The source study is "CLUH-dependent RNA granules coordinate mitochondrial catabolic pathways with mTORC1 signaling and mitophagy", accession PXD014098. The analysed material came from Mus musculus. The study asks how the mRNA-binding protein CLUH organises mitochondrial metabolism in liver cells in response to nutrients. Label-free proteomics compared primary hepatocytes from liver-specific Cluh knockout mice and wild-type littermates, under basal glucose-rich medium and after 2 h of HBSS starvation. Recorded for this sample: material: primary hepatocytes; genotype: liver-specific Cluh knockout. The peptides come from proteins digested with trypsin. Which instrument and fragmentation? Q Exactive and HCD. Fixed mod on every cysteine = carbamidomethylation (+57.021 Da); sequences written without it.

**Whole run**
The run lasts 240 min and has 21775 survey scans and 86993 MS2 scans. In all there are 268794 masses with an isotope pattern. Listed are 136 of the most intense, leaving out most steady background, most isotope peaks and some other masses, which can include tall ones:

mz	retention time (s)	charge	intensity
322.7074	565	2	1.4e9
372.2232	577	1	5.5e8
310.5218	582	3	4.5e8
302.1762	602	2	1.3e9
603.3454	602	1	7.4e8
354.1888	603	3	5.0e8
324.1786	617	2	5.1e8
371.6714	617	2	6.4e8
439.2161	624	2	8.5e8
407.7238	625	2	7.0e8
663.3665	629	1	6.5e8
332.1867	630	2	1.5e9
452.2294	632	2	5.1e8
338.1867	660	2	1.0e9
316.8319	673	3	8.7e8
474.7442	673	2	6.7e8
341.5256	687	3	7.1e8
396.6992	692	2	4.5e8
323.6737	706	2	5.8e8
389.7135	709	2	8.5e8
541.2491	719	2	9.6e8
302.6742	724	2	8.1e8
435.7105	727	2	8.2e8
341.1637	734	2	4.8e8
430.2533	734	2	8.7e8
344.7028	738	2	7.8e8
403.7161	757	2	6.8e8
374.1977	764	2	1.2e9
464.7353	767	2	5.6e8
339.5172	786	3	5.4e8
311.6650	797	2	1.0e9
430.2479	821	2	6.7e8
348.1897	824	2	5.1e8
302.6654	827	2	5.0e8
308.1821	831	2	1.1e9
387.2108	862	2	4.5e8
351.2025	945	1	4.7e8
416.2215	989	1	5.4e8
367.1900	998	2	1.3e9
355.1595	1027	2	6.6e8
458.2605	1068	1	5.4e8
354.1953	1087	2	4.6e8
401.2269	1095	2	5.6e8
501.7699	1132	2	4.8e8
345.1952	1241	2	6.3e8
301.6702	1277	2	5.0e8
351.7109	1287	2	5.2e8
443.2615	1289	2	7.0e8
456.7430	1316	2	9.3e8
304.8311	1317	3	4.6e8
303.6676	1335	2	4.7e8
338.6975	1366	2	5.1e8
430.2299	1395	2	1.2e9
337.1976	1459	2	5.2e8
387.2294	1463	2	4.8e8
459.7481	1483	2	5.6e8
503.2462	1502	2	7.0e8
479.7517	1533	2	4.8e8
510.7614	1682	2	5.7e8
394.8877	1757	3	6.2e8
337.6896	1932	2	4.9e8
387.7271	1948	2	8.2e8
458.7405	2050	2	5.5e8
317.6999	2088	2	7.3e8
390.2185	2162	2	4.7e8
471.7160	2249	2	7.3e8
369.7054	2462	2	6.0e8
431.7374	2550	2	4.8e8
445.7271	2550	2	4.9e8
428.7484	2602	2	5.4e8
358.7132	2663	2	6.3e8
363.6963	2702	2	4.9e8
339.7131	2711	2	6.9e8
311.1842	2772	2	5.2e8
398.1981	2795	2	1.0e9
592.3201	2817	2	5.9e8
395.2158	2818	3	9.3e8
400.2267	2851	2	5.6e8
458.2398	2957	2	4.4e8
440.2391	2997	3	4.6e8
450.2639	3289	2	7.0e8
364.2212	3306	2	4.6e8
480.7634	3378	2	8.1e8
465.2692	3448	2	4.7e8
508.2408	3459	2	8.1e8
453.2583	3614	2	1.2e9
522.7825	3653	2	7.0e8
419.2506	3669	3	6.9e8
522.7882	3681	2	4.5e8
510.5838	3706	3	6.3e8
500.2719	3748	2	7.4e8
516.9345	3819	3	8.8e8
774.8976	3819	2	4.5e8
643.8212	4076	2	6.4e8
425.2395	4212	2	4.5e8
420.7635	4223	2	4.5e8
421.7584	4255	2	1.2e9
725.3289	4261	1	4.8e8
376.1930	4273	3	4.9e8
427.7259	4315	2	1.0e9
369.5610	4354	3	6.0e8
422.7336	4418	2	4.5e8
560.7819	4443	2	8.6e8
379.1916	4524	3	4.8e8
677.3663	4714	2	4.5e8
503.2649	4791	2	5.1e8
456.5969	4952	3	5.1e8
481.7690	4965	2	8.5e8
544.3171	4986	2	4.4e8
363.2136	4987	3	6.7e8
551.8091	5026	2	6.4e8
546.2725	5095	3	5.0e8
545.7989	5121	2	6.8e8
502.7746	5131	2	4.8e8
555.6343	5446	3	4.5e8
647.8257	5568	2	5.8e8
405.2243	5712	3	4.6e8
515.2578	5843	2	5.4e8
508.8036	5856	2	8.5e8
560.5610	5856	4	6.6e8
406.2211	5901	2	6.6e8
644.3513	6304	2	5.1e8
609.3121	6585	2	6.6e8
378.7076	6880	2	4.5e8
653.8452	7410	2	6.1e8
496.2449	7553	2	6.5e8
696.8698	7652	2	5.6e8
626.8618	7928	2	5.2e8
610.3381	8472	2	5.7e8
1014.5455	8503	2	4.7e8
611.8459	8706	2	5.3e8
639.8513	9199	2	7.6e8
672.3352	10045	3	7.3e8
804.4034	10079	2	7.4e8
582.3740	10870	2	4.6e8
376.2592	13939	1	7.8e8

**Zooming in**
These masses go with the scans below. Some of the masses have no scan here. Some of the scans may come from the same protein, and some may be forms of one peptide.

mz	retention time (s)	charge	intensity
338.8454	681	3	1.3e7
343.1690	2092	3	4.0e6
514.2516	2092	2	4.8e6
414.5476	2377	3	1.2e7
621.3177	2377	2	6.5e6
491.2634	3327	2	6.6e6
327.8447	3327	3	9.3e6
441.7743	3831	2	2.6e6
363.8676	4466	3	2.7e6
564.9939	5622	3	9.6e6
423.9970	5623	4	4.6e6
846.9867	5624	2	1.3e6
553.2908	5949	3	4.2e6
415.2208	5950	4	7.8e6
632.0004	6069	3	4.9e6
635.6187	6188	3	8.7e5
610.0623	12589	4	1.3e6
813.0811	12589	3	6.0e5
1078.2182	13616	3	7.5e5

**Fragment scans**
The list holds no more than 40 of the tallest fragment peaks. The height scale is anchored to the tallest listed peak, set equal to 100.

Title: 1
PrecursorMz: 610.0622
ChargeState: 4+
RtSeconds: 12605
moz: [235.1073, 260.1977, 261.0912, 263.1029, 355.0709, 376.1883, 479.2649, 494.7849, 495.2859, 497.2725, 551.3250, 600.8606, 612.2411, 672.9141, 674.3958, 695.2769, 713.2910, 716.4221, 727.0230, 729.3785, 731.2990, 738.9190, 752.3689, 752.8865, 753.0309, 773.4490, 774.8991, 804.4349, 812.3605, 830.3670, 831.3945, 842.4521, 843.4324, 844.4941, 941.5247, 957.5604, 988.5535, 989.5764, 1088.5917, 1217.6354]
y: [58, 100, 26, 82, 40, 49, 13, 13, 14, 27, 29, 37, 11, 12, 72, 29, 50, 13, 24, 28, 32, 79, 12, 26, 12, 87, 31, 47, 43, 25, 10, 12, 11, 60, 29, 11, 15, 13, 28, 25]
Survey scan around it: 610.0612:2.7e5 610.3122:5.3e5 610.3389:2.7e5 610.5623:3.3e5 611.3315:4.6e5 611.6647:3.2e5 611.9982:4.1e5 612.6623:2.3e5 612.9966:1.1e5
Proposed peptides:
1. EEHSFTVMEFVLPRFNVDLK: 90%
From: Murinoglobulin-1 (Mug1, P28665) (or a close relative)
Assigned peaks: 260.1977 y2 | 988.5535 y8 | 494.7849 y8++ | 551.3250 y9++ | 600.8606 y10++ | 674.3958 y11++ | 738.9190 y12++ | 804.4349 y13++ | 731.2990 b6 | 830.3670 b7 | 612.2411 b5-H2O | 713.2910 b6-H2O | 812.3605 b7-H2O | 235.1073 internal-SF | 261.0912 internal-ME | 376.1883 internal-EFV | 495.2859 y8++ 13C

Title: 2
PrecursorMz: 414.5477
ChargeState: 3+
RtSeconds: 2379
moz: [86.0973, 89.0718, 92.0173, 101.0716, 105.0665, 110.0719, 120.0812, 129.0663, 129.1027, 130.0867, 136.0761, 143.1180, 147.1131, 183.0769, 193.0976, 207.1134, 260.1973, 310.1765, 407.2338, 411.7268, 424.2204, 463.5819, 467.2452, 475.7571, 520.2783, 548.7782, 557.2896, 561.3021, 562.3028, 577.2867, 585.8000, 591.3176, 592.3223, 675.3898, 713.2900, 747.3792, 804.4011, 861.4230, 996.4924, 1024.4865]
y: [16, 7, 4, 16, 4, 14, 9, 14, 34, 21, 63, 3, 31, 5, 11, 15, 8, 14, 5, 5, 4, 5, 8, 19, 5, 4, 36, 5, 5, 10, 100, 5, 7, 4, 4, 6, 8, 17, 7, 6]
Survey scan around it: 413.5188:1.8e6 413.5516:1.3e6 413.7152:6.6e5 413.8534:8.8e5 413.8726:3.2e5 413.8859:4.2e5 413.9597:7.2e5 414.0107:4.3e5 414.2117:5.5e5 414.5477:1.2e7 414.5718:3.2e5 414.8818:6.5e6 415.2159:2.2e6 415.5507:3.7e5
Proposed peptides:
1. AGYQRELNYK: 99%
From: Murinoglobulin-1 (Mug1, P28665) (or a close relative)
Assigned peaks: 147.1131 y1 | 310.1765 y2 | 424.2204 y3 | 411.7268 y6++ | 475.7571 y7++ | 557.2896 y8++ | 585.8000 y9++ | 129.0663 b2 | 129.1027 y1-H2O | 130.0867 y1-NH3 | 520.2783 y4-NH3 | 467.2452 y7-NH3++ | 548.7782 y8-NH3++ | 577.2867 y9-NH3++ | 101.0716 a2 | 86.0973 immonium L/I | 136.0761 immonium Y

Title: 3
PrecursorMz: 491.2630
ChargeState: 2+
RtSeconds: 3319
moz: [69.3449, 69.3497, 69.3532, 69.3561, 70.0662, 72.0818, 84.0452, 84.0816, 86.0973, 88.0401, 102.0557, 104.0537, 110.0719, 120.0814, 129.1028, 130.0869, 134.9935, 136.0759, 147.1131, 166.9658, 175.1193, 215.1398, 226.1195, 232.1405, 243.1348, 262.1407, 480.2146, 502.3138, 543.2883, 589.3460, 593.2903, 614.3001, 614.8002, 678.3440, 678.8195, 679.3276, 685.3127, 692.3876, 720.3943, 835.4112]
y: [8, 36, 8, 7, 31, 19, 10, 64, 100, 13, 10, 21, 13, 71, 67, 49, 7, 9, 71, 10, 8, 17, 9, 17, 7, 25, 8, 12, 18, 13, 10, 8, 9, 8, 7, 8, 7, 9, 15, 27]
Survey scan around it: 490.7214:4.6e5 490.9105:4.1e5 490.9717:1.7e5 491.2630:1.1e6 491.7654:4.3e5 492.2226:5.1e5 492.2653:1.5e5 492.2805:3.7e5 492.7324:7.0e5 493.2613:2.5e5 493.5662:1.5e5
Proposed peptides:
1. FRVVSMDK: 99%
From: Murinoglobulin-1 (Mug1, P28665) (or a close relative)
Assigned peaks: 147.1131 y1 | 262.1407 y2 | 480.2146 y4 | 678.3440 y6 | 502.3138 b4 | 589.3460 b5 | 720.3943 b6 | 835.4112 b7 | 129.1028 y1-H2O | 130.0869 y1-NH3 | 692.3876 a6 | 72.0818 immonium V | 84.0816 immonium K-NH3 | 88.0401 immonium D | 104.0537 immonium M | 120.0814 immonium F

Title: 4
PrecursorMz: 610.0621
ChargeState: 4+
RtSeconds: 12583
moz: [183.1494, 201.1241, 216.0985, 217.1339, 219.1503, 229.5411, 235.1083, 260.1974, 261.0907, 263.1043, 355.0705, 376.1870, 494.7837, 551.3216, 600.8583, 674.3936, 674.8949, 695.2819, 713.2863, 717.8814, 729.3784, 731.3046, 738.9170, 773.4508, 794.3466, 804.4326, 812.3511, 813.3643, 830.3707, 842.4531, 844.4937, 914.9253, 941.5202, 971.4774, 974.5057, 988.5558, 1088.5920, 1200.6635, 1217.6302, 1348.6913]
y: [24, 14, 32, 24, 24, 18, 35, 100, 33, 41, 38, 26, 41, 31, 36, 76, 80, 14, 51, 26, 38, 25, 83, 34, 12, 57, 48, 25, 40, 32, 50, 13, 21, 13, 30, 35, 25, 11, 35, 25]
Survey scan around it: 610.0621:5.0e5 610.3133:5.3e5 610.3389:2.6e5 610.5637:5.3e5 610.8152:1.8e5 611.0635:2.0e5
The same precursor as scan 1 and at about the same time. Recurring here: that scan's y2, y8, y8++, y9++, y10++, y11++, y12++ and y13++.
Proposed peptides:
1. EEHSFTVMEFVLPRFNVDLK: 90%
From: Murinoglobulin-1 (Mug1, P28665) (or a close relative)
Assigned peaks: 260.1974 y2 | 988.5558 y8 | 494.7837 y8++ | 551.3216 y9++ | 600.8583 y10++ | 674.3936 y11++ | 738.9170 y12++ | 804.4326 y13++ | 731.3046 b6 | 830.3707 b7 | 713.2863 b6-H2O | 812.3511 b7-H2O | 201.1241 internal-TV | 235.1083 internal-SF | 261.0907 internal-ME | 376.1870 internal-EFV | 674.8949 y11++ 13C

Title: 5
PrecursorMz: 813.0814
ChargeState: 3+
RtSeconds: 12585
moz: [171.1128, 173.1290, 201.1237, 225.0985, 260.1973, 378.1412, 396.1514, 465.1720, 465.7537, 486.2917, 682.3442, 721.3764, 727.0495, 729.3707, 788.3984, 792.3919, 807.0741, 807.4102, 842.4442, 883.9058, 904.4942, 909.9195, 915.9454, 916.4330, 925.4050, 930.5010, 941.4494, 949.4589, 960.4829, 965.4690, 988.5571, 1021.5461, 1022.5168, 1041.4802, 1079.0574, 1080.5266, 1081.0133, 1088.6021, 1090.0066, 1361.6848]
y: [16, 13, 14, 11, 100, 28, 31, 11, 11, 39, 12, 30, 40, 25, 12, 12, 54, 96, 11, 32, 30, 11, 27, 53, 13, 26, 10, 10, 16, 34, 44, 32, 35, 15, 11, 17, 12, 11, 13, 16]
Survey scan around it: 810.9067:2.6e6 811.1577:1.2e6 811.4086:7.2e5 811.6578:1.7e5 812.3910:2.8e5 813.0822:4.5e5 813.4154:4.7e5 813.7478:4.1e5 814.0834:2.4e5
Proposed peptides:
1. EEHSFTVMEFVLPRFNVDLK: 60%
From: Murinoglobulin-1 (Mug1, P28665) (or a close relative), if the peptide is right
Assigned peaks: 260.1973 y2 | 988.5571 y8 | 904.4942 y15++ | 1021.5461 y17++ | 727.0495 y18+++ | 396.1514 b3 | 378.1412 b3-H2O | 465.1720 b4-H2O | 1080.5266 b18-H2O++ | 1081.0133 b18-NH3++ | 807.0741 parent-H2O+++ | 807.4102 parent-NH3+++ | 173.1290 internal-TV-CO | 201.1237 internal-TV | 225.0985 internal-HS | 729.3707 internal-PRFNVD

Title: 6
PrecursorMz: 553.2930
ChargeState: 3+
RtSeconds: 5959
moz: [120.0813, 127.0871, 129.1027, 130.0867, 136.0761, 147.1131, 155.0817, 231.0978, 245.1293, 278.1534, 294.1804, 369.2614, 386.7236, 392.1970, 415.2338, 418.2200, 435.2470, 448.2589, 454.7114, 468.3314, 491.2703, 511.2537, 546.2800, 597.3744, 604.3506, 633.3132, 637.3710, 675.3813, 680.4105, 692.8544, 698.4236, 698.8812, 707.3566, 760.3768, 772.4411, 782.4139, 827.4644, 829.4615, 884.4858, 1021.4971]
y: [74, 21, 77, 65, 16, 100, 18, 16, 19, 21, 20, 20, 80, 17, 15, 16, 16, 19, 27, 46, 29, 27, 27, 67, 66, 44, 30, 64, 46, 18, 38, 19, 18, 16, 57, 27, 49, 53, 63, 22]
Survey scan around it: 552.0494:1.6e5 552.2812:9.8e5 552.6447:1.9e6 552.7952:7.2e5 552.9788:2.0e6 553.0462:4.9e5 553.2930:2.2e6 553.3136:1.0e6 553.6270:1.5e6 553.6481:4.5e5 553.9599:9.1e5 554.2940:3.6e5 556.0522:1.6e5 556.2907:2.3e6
Proposed peptides:
1. ADSHFRHGIPFFVK: 90%
From: Murinoglobulin-1 (Mug1, P28665) (or a close relative)
Assigned peaks: 147.1131 y1 | 637.3710 y5 | 491.2703 y12+++ | 454.7114 b8++ | 1021.4971 b9 | 511.2537 b9++ | 633.3132 b11++ | 129.1027 y1-H2O | 130.0867 y1-NH3 | 392.1970 internal-PFF | 415.2338 internal-GIPF | 120.0813 immonium F
Apparently also in the isolation window: RVLVETEGPAGVAVMK, 3+, precursor 552.64. Ions: 278.1534 y2 | 369.2614 b3 | 448.2589 y4 | 468.3314 b4 | 597.3744 b5 | 604.3506 y6 | 698.4236 b6 | 772.4411 y8 | 827.4644 b7 | 829.4615 y9 | 884.4858 b8

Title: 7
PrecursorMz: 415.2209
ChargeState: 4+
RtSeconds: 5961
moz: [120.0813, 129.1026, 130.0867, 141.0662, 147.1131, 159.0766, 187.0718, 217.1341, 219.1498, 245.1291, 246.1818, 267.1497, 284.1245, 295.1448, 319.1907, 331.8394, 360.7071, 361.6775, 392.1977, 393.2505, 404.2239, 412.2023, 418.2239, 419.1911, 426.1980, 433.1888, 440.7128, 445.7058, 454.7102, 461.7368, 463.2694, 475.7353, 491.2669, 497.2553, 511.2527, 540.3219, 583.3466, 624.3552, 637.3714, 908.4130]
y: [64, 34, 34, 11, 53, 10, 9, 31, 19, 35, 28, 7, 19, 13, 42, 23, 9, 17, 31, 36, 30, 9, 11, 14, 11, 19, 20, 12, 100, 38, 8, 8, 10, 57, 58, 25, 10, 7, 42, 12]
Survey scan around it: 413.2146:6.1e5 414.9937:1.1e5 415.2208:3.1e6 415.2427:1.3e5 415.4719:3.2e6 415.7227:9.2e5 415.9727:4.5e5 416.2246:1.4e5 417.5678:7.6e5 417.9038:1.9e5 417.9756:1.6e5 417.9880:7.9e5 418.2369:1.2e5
Same neutral mass as scan 6, in a different charge state and at about the same time. Recurring here: that scan's b8++, b9++, y1, y5 and y12+++.
Proposed peptides:
1. ADSHFRHGIPFFVK: 99%
From: Murinoglobulin-1 (Mug1, P28665) (or a close relative)
Assigned peaks: 147.1131 y1 | 246.1818 y2 | 393.2505 y3 | 540.3219 y4 | 637.3714 y5 | 319.1907 y5++ | 624.3552 y10++ | 491.2669 y12+++ | 187.0718 b2 | 426.1980 b7++ | 908.4130 b8 | 454.7102 b8++ | 511.2527 b9++ | 129.1026 y1-H2O | 130.0867 y1-NH3 | 445.7058 b8-H2O++ | 159.0766 a2 | 217.1341 internal-PF-CO | 245.1291 internal-PF | 267.1497 internal-FF-CO | 295.1448 internal-FF | 392.1977 internal-PFF | 120.0813 immonium F

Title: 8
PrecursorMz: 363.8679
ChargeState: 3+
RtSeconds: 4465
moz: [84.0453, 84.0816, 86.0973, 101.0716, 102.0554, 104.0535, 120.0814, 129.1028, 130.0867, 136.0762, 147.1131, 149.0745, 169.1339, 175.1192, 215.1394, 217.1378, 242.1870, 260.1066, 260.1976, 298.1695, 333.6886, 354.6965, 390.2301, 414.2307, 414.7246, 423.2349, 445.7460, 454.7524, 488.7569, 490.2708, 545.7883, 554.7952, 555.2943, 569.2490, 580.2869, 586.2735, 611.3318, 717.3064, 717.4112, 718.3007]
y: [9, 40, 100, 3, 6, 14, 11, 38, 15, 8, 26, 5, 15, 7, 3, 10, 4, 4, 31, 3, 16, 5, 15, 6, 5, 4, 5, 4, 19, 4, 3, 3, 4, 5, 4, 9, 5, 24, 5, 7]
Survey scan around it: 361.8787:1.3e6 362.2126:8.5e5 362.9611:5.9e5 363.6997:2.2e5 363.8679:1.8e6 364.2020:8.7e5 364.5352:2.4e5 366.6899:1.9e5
Proposed peptides:
1. IMQWRDIK: 99%
From: Murinoglobulin-1 (Mug1, P28665) (or a close relative)
Assigned peaks: 147.1131 y1 | 260.1976 y2 | 717.4112 y5 | 423.2349 y6++ | 488.7569 y7++ | 129.1028 y1-H2O | 130.0867 y1-NH3 | 242.1870 y2-H2O | 414.2307 y6-H2O++ | 414.7246 y6-NH3++ | 217.1378 a2 | 260.1066 internal-MQ | 586.2735 internal-QWRD | 84.0453 immonium Q-NH3 | 84.0816 immonium K-NH3 | 86.0973 immonium L/I | 101.0716 immonium Q | 104.0535 immonium M

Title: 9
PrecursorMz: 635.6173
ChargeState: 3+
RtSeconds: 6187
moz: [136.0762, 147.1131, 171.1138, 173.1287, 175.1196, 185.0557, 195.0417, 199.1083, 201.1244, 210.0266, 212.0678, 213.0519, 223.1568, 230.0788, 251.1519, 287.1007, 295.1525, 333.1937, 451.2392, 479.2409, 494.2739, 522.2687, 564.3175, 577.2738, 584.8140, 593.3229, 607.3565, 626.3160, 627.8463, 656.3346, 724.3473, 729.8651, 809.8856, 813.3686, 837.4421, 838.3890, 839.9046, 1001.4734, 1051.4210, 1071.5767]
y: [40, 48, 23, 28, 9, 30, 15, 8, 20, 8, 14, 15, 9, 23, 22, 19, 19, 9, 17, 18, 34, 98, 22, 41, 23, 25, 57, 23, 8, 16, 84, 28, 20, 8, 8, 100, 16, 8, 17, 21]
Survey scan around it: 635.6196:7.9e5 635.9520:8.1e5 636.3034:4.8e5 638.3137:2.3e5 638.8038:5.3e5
Proposed peptides:
1. DNGCFRSSGSLFNNAMK: 99%
From: Murinoglobulin-1 (Mug1, P28665)
Assigned peaks: 147.1131 y1 | 577.2738 y5 | 724.3473 y6 | 837.4421 y7 | 656.3346 y12++ | 729.8651 y13++ | 809.8856 y14++ | 838.3890 y15++ | 230.0788 b2 | 287.1007 b3 | 212.0678 b2-H2O | 213.0519 b2-NH3

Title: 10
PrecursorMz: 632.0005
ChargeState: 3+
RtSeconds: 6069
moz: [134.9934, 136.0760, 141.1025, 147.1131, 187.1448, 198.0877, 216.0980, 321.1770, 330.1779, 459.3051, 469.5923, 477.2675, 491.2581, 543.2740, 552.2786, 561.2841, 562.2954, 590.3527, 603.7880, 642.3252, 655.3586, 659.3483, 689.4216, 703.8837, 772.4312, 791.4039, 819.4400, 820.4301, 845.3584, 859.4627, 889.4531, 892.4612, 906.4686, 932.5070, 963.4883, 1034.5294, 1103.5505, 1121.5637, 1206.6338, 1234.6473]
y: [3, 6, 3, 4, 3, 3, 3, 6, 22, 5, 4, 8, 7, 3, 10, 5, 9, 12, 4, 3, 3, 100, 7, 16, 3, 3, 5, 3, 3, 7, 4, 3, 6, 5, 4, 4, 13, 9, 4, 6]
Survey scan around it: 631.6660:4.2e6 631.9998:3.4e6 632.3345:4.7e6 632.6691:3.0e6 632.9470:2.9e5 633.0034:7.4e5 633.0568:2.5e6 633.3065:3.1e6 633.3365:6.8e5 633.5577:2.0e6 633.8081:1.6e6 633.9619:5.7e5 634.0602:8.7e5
Proposed peptides:
1. VDLRFSTSQSLPASQTR selected as M+1: 90%
From: Murinoglobulin-1 (Mug1, P28665)
Assigned peaks: 491.2581 y4 | 562.2954 y5 | 659.3483 y6 | 330.1779 y6++ | 772.4312 y7 | 859.4627 y8 | 819.4400 b7 | 906.4686 b8 | 1034.5294 b9 | 1121.5637 b10 | 561.2841 b10++ | 1234.6473 b11 | 642.3252 y6-NH3 | 1103.5505 b10-H2O | 552.2786 b10-H2O++ | 198.0877 internal-SQ-H2O | 216.0980 internal-SQ

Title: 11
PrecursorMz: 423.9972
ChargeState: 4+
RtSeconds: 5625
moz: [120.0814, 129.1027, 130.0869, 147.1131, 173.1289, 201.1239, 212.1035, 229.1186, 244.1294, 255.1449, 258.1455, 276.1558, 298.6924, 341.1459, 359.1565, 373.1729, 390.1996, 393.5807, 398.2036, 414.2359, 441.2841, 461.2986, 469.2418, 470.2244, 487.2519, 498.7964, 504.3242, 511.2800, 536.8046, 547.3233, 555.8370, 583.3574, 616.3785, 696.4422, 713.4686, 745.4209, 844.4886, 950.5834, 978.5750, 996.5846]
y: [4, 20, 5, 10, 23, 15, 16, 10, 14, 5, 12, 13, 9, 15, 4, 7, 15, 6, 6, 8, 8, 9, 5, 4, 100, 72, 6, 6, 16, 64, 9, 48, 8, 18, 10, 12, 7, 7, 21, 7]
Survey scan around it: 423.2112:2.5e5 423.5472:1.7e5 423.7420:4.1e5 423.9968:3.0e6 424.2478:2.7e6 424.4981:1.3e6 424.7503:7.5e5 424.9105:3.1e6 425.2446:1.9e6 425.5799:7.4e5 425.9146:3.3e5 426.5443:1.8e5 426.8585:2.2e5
Proposed peptides:
1. VRLVDIKGDPIPNEK: 99%
From: Murinoglobulin-1 (Mug1, P28665)
Assigned peaks: 147.1131 y1 | 276.1558 y2 | 390.1996 y3 | 487.2519 y4 | 244.1294 y4++ | 583.3574 b5 | 696.4422 b6 | 441.2841 b8++ | 996.5846 b9 | 498.7964 b9++ | 547.3233 b10++ | 129.1027 y1-H2O | 130.0869 y1-NH3 | 258.1455 y2-H2O | 373.1729 y3-NH3 | 469.2418 y4-H2O | 470.2244 y4-NH3 | 978.5750 b9-H2O | 201.1239 internal-DI-CO | 212.1035 internal-PN | 229.1186 internal-DI | 341.1459 internal-PNE | 398.2036 internal-KGDP | 414.2359 internal-DIKG

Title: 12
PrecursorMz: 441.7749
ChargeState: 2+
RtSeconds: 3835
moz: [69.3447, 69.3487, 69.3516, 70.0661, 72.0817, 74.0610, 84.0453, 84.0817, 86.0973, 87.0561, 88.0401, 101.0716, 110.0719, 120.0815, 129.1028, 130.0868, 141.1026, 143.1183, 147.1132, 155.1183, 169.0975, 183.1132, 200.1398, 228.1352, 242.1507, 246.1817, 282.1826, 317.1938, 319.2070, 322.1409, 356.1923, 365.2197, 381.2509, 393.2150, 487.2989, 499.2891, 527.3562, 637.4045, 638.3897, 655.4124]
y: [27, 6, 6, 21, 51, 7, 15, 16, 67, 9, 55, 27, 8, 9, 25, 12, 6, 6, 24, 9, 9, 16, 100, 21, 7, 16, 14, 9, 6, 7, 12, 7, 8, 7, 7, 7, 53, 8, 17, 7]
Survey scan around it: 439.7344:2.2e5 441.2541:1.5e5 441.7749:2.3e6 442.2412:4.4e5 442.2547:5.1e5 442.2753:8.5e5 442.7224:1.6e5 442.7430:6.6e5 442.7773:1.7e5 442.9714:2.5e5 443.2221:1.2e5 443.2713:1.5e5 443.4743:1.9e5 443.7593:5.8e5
Proposed peptides:
1. NLQPAIVK: 98%
From: Murinoglobulin-1 (Mug1, P28665) (or a close relative)
Assigned peaks: 147.1132 y1 | 246.1817 y2 | 527.3562 y5 | 655.4124 y6 | 228.1352 b2 | 356.1923 b3 | 129.1028 y1-H2O | 130.0868 y1-NH3 | 638.3897 y6-NH3 | 87.0561 a1 | 200.1398 a2 | 141.1026 internal-PA-CO | 169.0975 internal-PA | 242.1507 internal-LQ | 282.1826 internal-PAI | 381.2509 internal-PAIV | 70.0661 immonium P | 72.0817 immonium V | 84.0453 immonium Q-NH3 | 84.0817 immonium K-NH3 | 86.0973 immonium L/I | 101.0716 immonium Q

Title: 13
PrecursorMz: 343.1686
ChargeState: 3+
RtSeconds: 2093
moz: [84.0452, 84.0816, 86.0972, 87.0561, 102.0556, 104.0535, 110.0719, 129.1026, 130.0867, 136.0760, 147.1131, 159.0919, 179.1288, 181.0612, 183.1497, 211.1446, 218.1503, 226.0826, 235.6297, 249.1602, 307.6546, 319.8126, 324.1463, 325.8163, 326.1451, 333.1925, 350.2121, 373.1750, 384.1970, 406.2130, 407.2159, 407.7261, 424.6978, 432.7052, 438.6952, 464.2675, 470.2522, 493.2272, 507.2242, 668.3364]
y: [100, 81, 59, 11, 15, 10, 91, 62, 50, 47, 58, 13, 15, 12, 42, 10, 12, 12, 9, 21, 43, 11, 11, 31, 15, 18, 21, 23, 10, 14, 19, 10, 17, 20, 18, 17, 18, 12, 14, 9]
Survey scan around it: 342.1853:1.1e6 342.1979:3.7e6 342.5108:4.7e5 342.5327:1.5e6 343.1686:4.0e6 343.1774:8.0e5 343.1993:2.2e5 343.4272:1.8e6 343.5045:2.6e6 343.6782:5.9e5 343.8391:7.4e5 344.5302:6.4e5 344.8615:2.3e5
Proposed peptides:
1. ENNSIHWK: 85%
From: Murinoglobulin-1 (Mug1, P28665)
Assigned peaks: 147.1131 y1 | 333.1925 y2 | 470.2522 y3 | 235.6297 y3++ | 129.1026 y1-H2O | 130.0867 y1-NH3 | 384.1970 y6-NH3++ | 226.0826 b2-H2O | 102.0556 a1 | 84.0452 immonium E-H2O | 84.0816 immonium K-NH3 | 86.0972 immonium L/I | 87.0561 immonium N | 110.0719 immonium H | 159.0919 immonium W

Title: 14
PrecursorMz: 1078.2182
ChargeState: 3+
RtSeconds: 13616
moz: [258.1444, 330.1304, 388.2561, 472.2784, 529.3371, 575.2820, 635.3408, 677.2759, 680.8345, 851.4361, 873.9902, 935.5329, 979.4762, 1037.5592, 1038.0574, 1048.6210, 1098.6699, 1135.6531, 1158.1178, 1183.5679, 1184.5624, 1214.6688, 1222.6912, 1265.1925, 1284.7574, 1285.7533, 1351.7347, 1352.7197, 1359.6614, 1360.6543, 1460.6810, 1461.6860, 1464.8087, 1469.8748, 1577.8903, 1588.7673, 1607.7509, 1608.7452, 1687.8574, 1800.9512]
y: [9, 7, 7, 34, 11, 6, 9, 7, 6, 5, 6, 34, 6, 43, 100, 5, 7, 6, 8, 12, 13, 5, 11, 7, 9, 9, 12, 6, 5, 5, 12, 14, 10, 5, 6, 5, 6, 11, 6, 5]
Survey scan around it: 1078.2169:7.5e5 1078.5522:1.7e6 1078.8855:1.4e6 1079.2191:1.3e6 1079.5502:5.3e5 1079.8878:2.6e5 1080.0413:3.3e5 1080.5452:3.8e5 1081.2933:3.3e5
Proposed peptides:
1. GGVDDEMTLSAYITMALLESSLPATHPVVSK: 90%
From: Murinoglobulin-1 (Mug1, P28665)
Assigned peaks: 529.3371 y5 | 935.5329 y9 | 1048.6210 y10 | 1135.6531 y11 | 1222.6912 y12 | 1351.7347 y13 | 1464.8087 y14 | 1577.8903 y15 | 1158.1178 y22++ | 1214.6688 y23++ | 1265.1925 y24++ | 330.1304 internal-VDD

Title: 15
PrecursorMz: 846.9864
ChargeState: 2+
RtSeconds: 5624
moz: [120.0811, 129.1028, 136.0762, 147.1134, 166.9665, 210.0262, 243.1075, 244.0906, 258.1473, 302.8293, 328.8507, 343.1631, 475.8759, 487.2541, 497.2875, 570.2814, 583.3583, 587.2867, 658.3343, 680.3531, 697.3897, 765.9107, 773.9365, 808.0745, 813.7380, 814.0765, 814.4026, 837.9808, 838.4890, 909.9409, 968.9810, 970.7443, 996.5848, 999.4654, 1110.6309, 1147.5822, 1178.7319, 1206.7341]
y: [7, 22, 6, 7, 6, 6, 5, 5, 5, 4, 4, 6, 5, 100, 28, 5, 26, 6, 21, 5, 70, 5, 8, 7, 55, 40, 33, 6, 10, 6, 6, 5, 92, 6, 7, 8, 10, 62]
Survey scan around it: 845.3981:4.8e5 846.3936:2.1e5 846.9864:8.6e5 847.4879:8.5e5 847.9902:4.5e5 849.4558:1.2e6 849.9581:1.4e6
The same neutral mass as scan 11, in a different charge state and at about the same time. Recurring here: scan 11's b5, b9, y1 and y4.
Proposed peptides:
1. VRLVDIKGDPIPNEK: 90%
From: Murinoglobulin-1 (Mug1, P28665)
Assigned peaks: 147.1134 y1 | 487.2541 y4 | 697.3897 y6 | 1110.6309 y10 | 583.3583 b5 | 996.5848 b9 | 1206.7341 b11 | 773.9365 b14++ | 129.1028 y1-H2O | 258.1473 y2-H2O | 1178.7319 a11 | 837.9808 parent-H2O++ | 838.4890 parent-H2O++ 13C

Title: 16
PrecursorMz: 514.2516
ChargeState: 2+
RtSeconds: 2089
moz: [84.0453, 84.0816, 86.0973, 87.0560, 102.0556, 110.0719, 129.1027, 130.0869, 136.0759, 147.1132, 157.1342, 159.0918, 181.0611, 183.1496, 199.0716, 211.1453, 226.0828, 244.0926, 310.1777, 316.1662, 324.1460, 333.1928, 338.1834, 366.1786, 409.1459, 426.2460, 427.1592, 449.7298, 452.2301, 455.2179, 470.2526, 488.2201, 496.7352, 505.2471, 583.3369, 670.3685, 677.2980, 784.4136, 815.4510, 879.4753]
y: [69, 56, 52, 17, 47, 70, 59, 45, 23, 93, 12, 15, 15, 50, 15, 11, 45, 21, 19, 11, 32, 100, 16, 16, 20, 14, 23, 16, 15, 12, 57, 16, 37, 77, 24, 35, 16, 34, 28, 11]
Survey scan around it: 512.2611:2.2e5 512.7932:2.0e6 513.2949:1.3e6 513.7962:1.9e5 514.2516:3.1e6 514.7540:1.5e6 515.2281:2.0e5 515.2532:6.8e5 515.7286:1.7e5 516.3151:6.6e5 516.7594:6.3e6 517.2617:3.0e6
The same neutral mass as scan 13, in a different charge state and at about the same time. Recurring here: scan 13's y1, y2 and y3.
Proposed peptides:
1. ENNSIHWK: 99%
From: Murinoglobulin-1 (Mug1, P28665)
Assigned peaks: 147.1132 y1 | 333.1928 y2 | 470.2526 y3 | 583.3369 y4 | 670.3685 y5 | 784.4136 y6 | 449.7298 y7++ | 244.0926 b2 | 129.1027 y1-H2O | 130.0869 y1-NH3 | 316.1662 y2-NH3 | 226.0828 b2-H2O | 427.1592 b4-H2O | 677.2980 b6-H2O | 102.0556 a1 | 505.2471 parent-H2O++ | 324.1460 internal-HW | 338.1834 internal-SIH | 84.0453 immonium E-H2O | 84.0816 immonium K-NH3 | 86.0973 immonium L/I | 87.0560 immonium N | 110.0719 immonium H | 159.0918 immonium W

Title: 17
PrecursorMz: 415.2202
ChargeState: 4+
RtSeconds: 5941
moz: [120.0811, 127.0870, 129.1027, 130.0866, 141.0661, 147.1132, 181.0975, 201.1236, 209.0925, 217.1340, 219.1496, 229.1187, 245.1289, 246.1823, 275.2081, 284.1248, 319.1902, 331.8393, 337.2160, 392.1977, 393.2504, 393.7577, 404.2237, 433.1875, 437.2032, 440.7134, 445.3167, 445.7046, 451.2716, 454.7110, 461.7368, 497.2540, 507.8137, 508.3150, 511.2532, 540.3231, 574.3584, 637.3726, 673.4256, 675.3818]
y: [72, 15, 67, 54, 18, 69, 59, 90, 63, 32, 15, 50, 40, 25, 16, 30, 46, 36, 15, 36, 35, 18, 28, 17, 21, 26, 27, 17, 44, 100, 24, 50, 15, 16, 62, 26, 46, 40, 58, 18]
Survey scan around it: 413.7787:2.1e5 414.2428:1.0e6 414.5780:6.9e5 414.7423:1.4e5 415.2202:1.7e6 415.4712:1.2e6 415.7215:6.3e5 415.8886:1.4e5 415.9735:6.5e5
Same precursor as scan 7 and at about the same time. Recurring here: scan 7's b8++, b9++, y1, y2, y3, y4, y5 and y5++.
Proposed peptides:
1. ADSHFRHGIPFFVK: 90%
From: Murinoglobulin-1 (Mug1, P28665) (or a close relative)
Assigned peaks: 147.1132 y1 | 246.1823 y2 | 393.2504 y3 | 540.3231 y4 | 637.3726 y5 | 319.1902 y5++ | 454.7110 b8++ | 511.2532 b9++ | 129.1027 y1-H2O | 130.0866 y1-NH3 | 445.7046 b8-H2O++ | 392.1977 internal-PFF | 120.0811 immonium F

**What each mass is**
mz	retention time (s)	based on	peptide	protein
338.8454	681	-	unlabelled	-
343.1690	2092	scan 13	ENNSIHWK	Mug1
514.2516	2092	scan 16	ENNSIHWK	Mug1
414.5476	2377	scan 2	AGYQRELNYK	Mug1 (or a close relative)
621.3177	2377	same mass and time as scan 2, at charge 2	AGYQRELNYK	Mug1 (or a close relative)
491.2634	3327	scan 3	FRVVSMDK	Mug1 (or a close relative)
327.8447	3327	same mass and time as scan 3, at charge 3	FRVVSMDK	Mug1 (or a close relative)
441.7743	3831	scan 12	NLQPAIVK	Mug1 (or a close relative)
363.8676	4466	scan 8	IMQWRDIK	Mug1 (or a close relative)
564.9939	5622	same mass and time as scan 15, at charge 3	VRLVDIKGDPIPNEK	Mug1
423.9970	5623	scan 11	VRLVDIKGDPIPNEK	Mug1
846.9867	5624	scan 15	VRLVDIKGDPIPNEK	Mug1
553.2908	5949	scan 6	ADSHFRHGIPFFVK	Mug1 (or a close relative)
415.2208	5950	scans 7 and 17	ADSHFRHGIPFFVK	Mug1 (or a close relative)
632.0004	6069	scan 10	VDLRFSTSQSLPASQTR selected as M+1	Mug1
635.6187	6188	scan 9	DNGCFRSSGSLFNNAMK	Mug1
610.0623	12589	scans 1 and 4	EEHSFTVMEFVLPRFNVDLK	Mug1 (or a close relative)
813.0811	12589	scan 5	EEHSFTVMEFVLPRFNVDLK (uncertain)	Mug1 (or a close relative), if the peptide is right
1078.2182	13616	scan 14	GGVDDEMTLSAYITMALLESSLPATHPVVSK	Mug1

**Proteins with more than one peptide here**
- Scans 1, 2, 3, 4, 6, 7, 8, 9, 10, 11, 12, 13, 14, 15, 16 and 17: 11 peptides of Murinoglobulin-1 (Mug1, P28665). These scans cover residues 146-153, 175-182, 215-234, 345-373, 560-576, 1012-1021, 1078-1125, 1179-1186 and 1443-1450 of its 1476 residues. 6 of the peptides could also come from a close relative. Scan 5 may belong here too.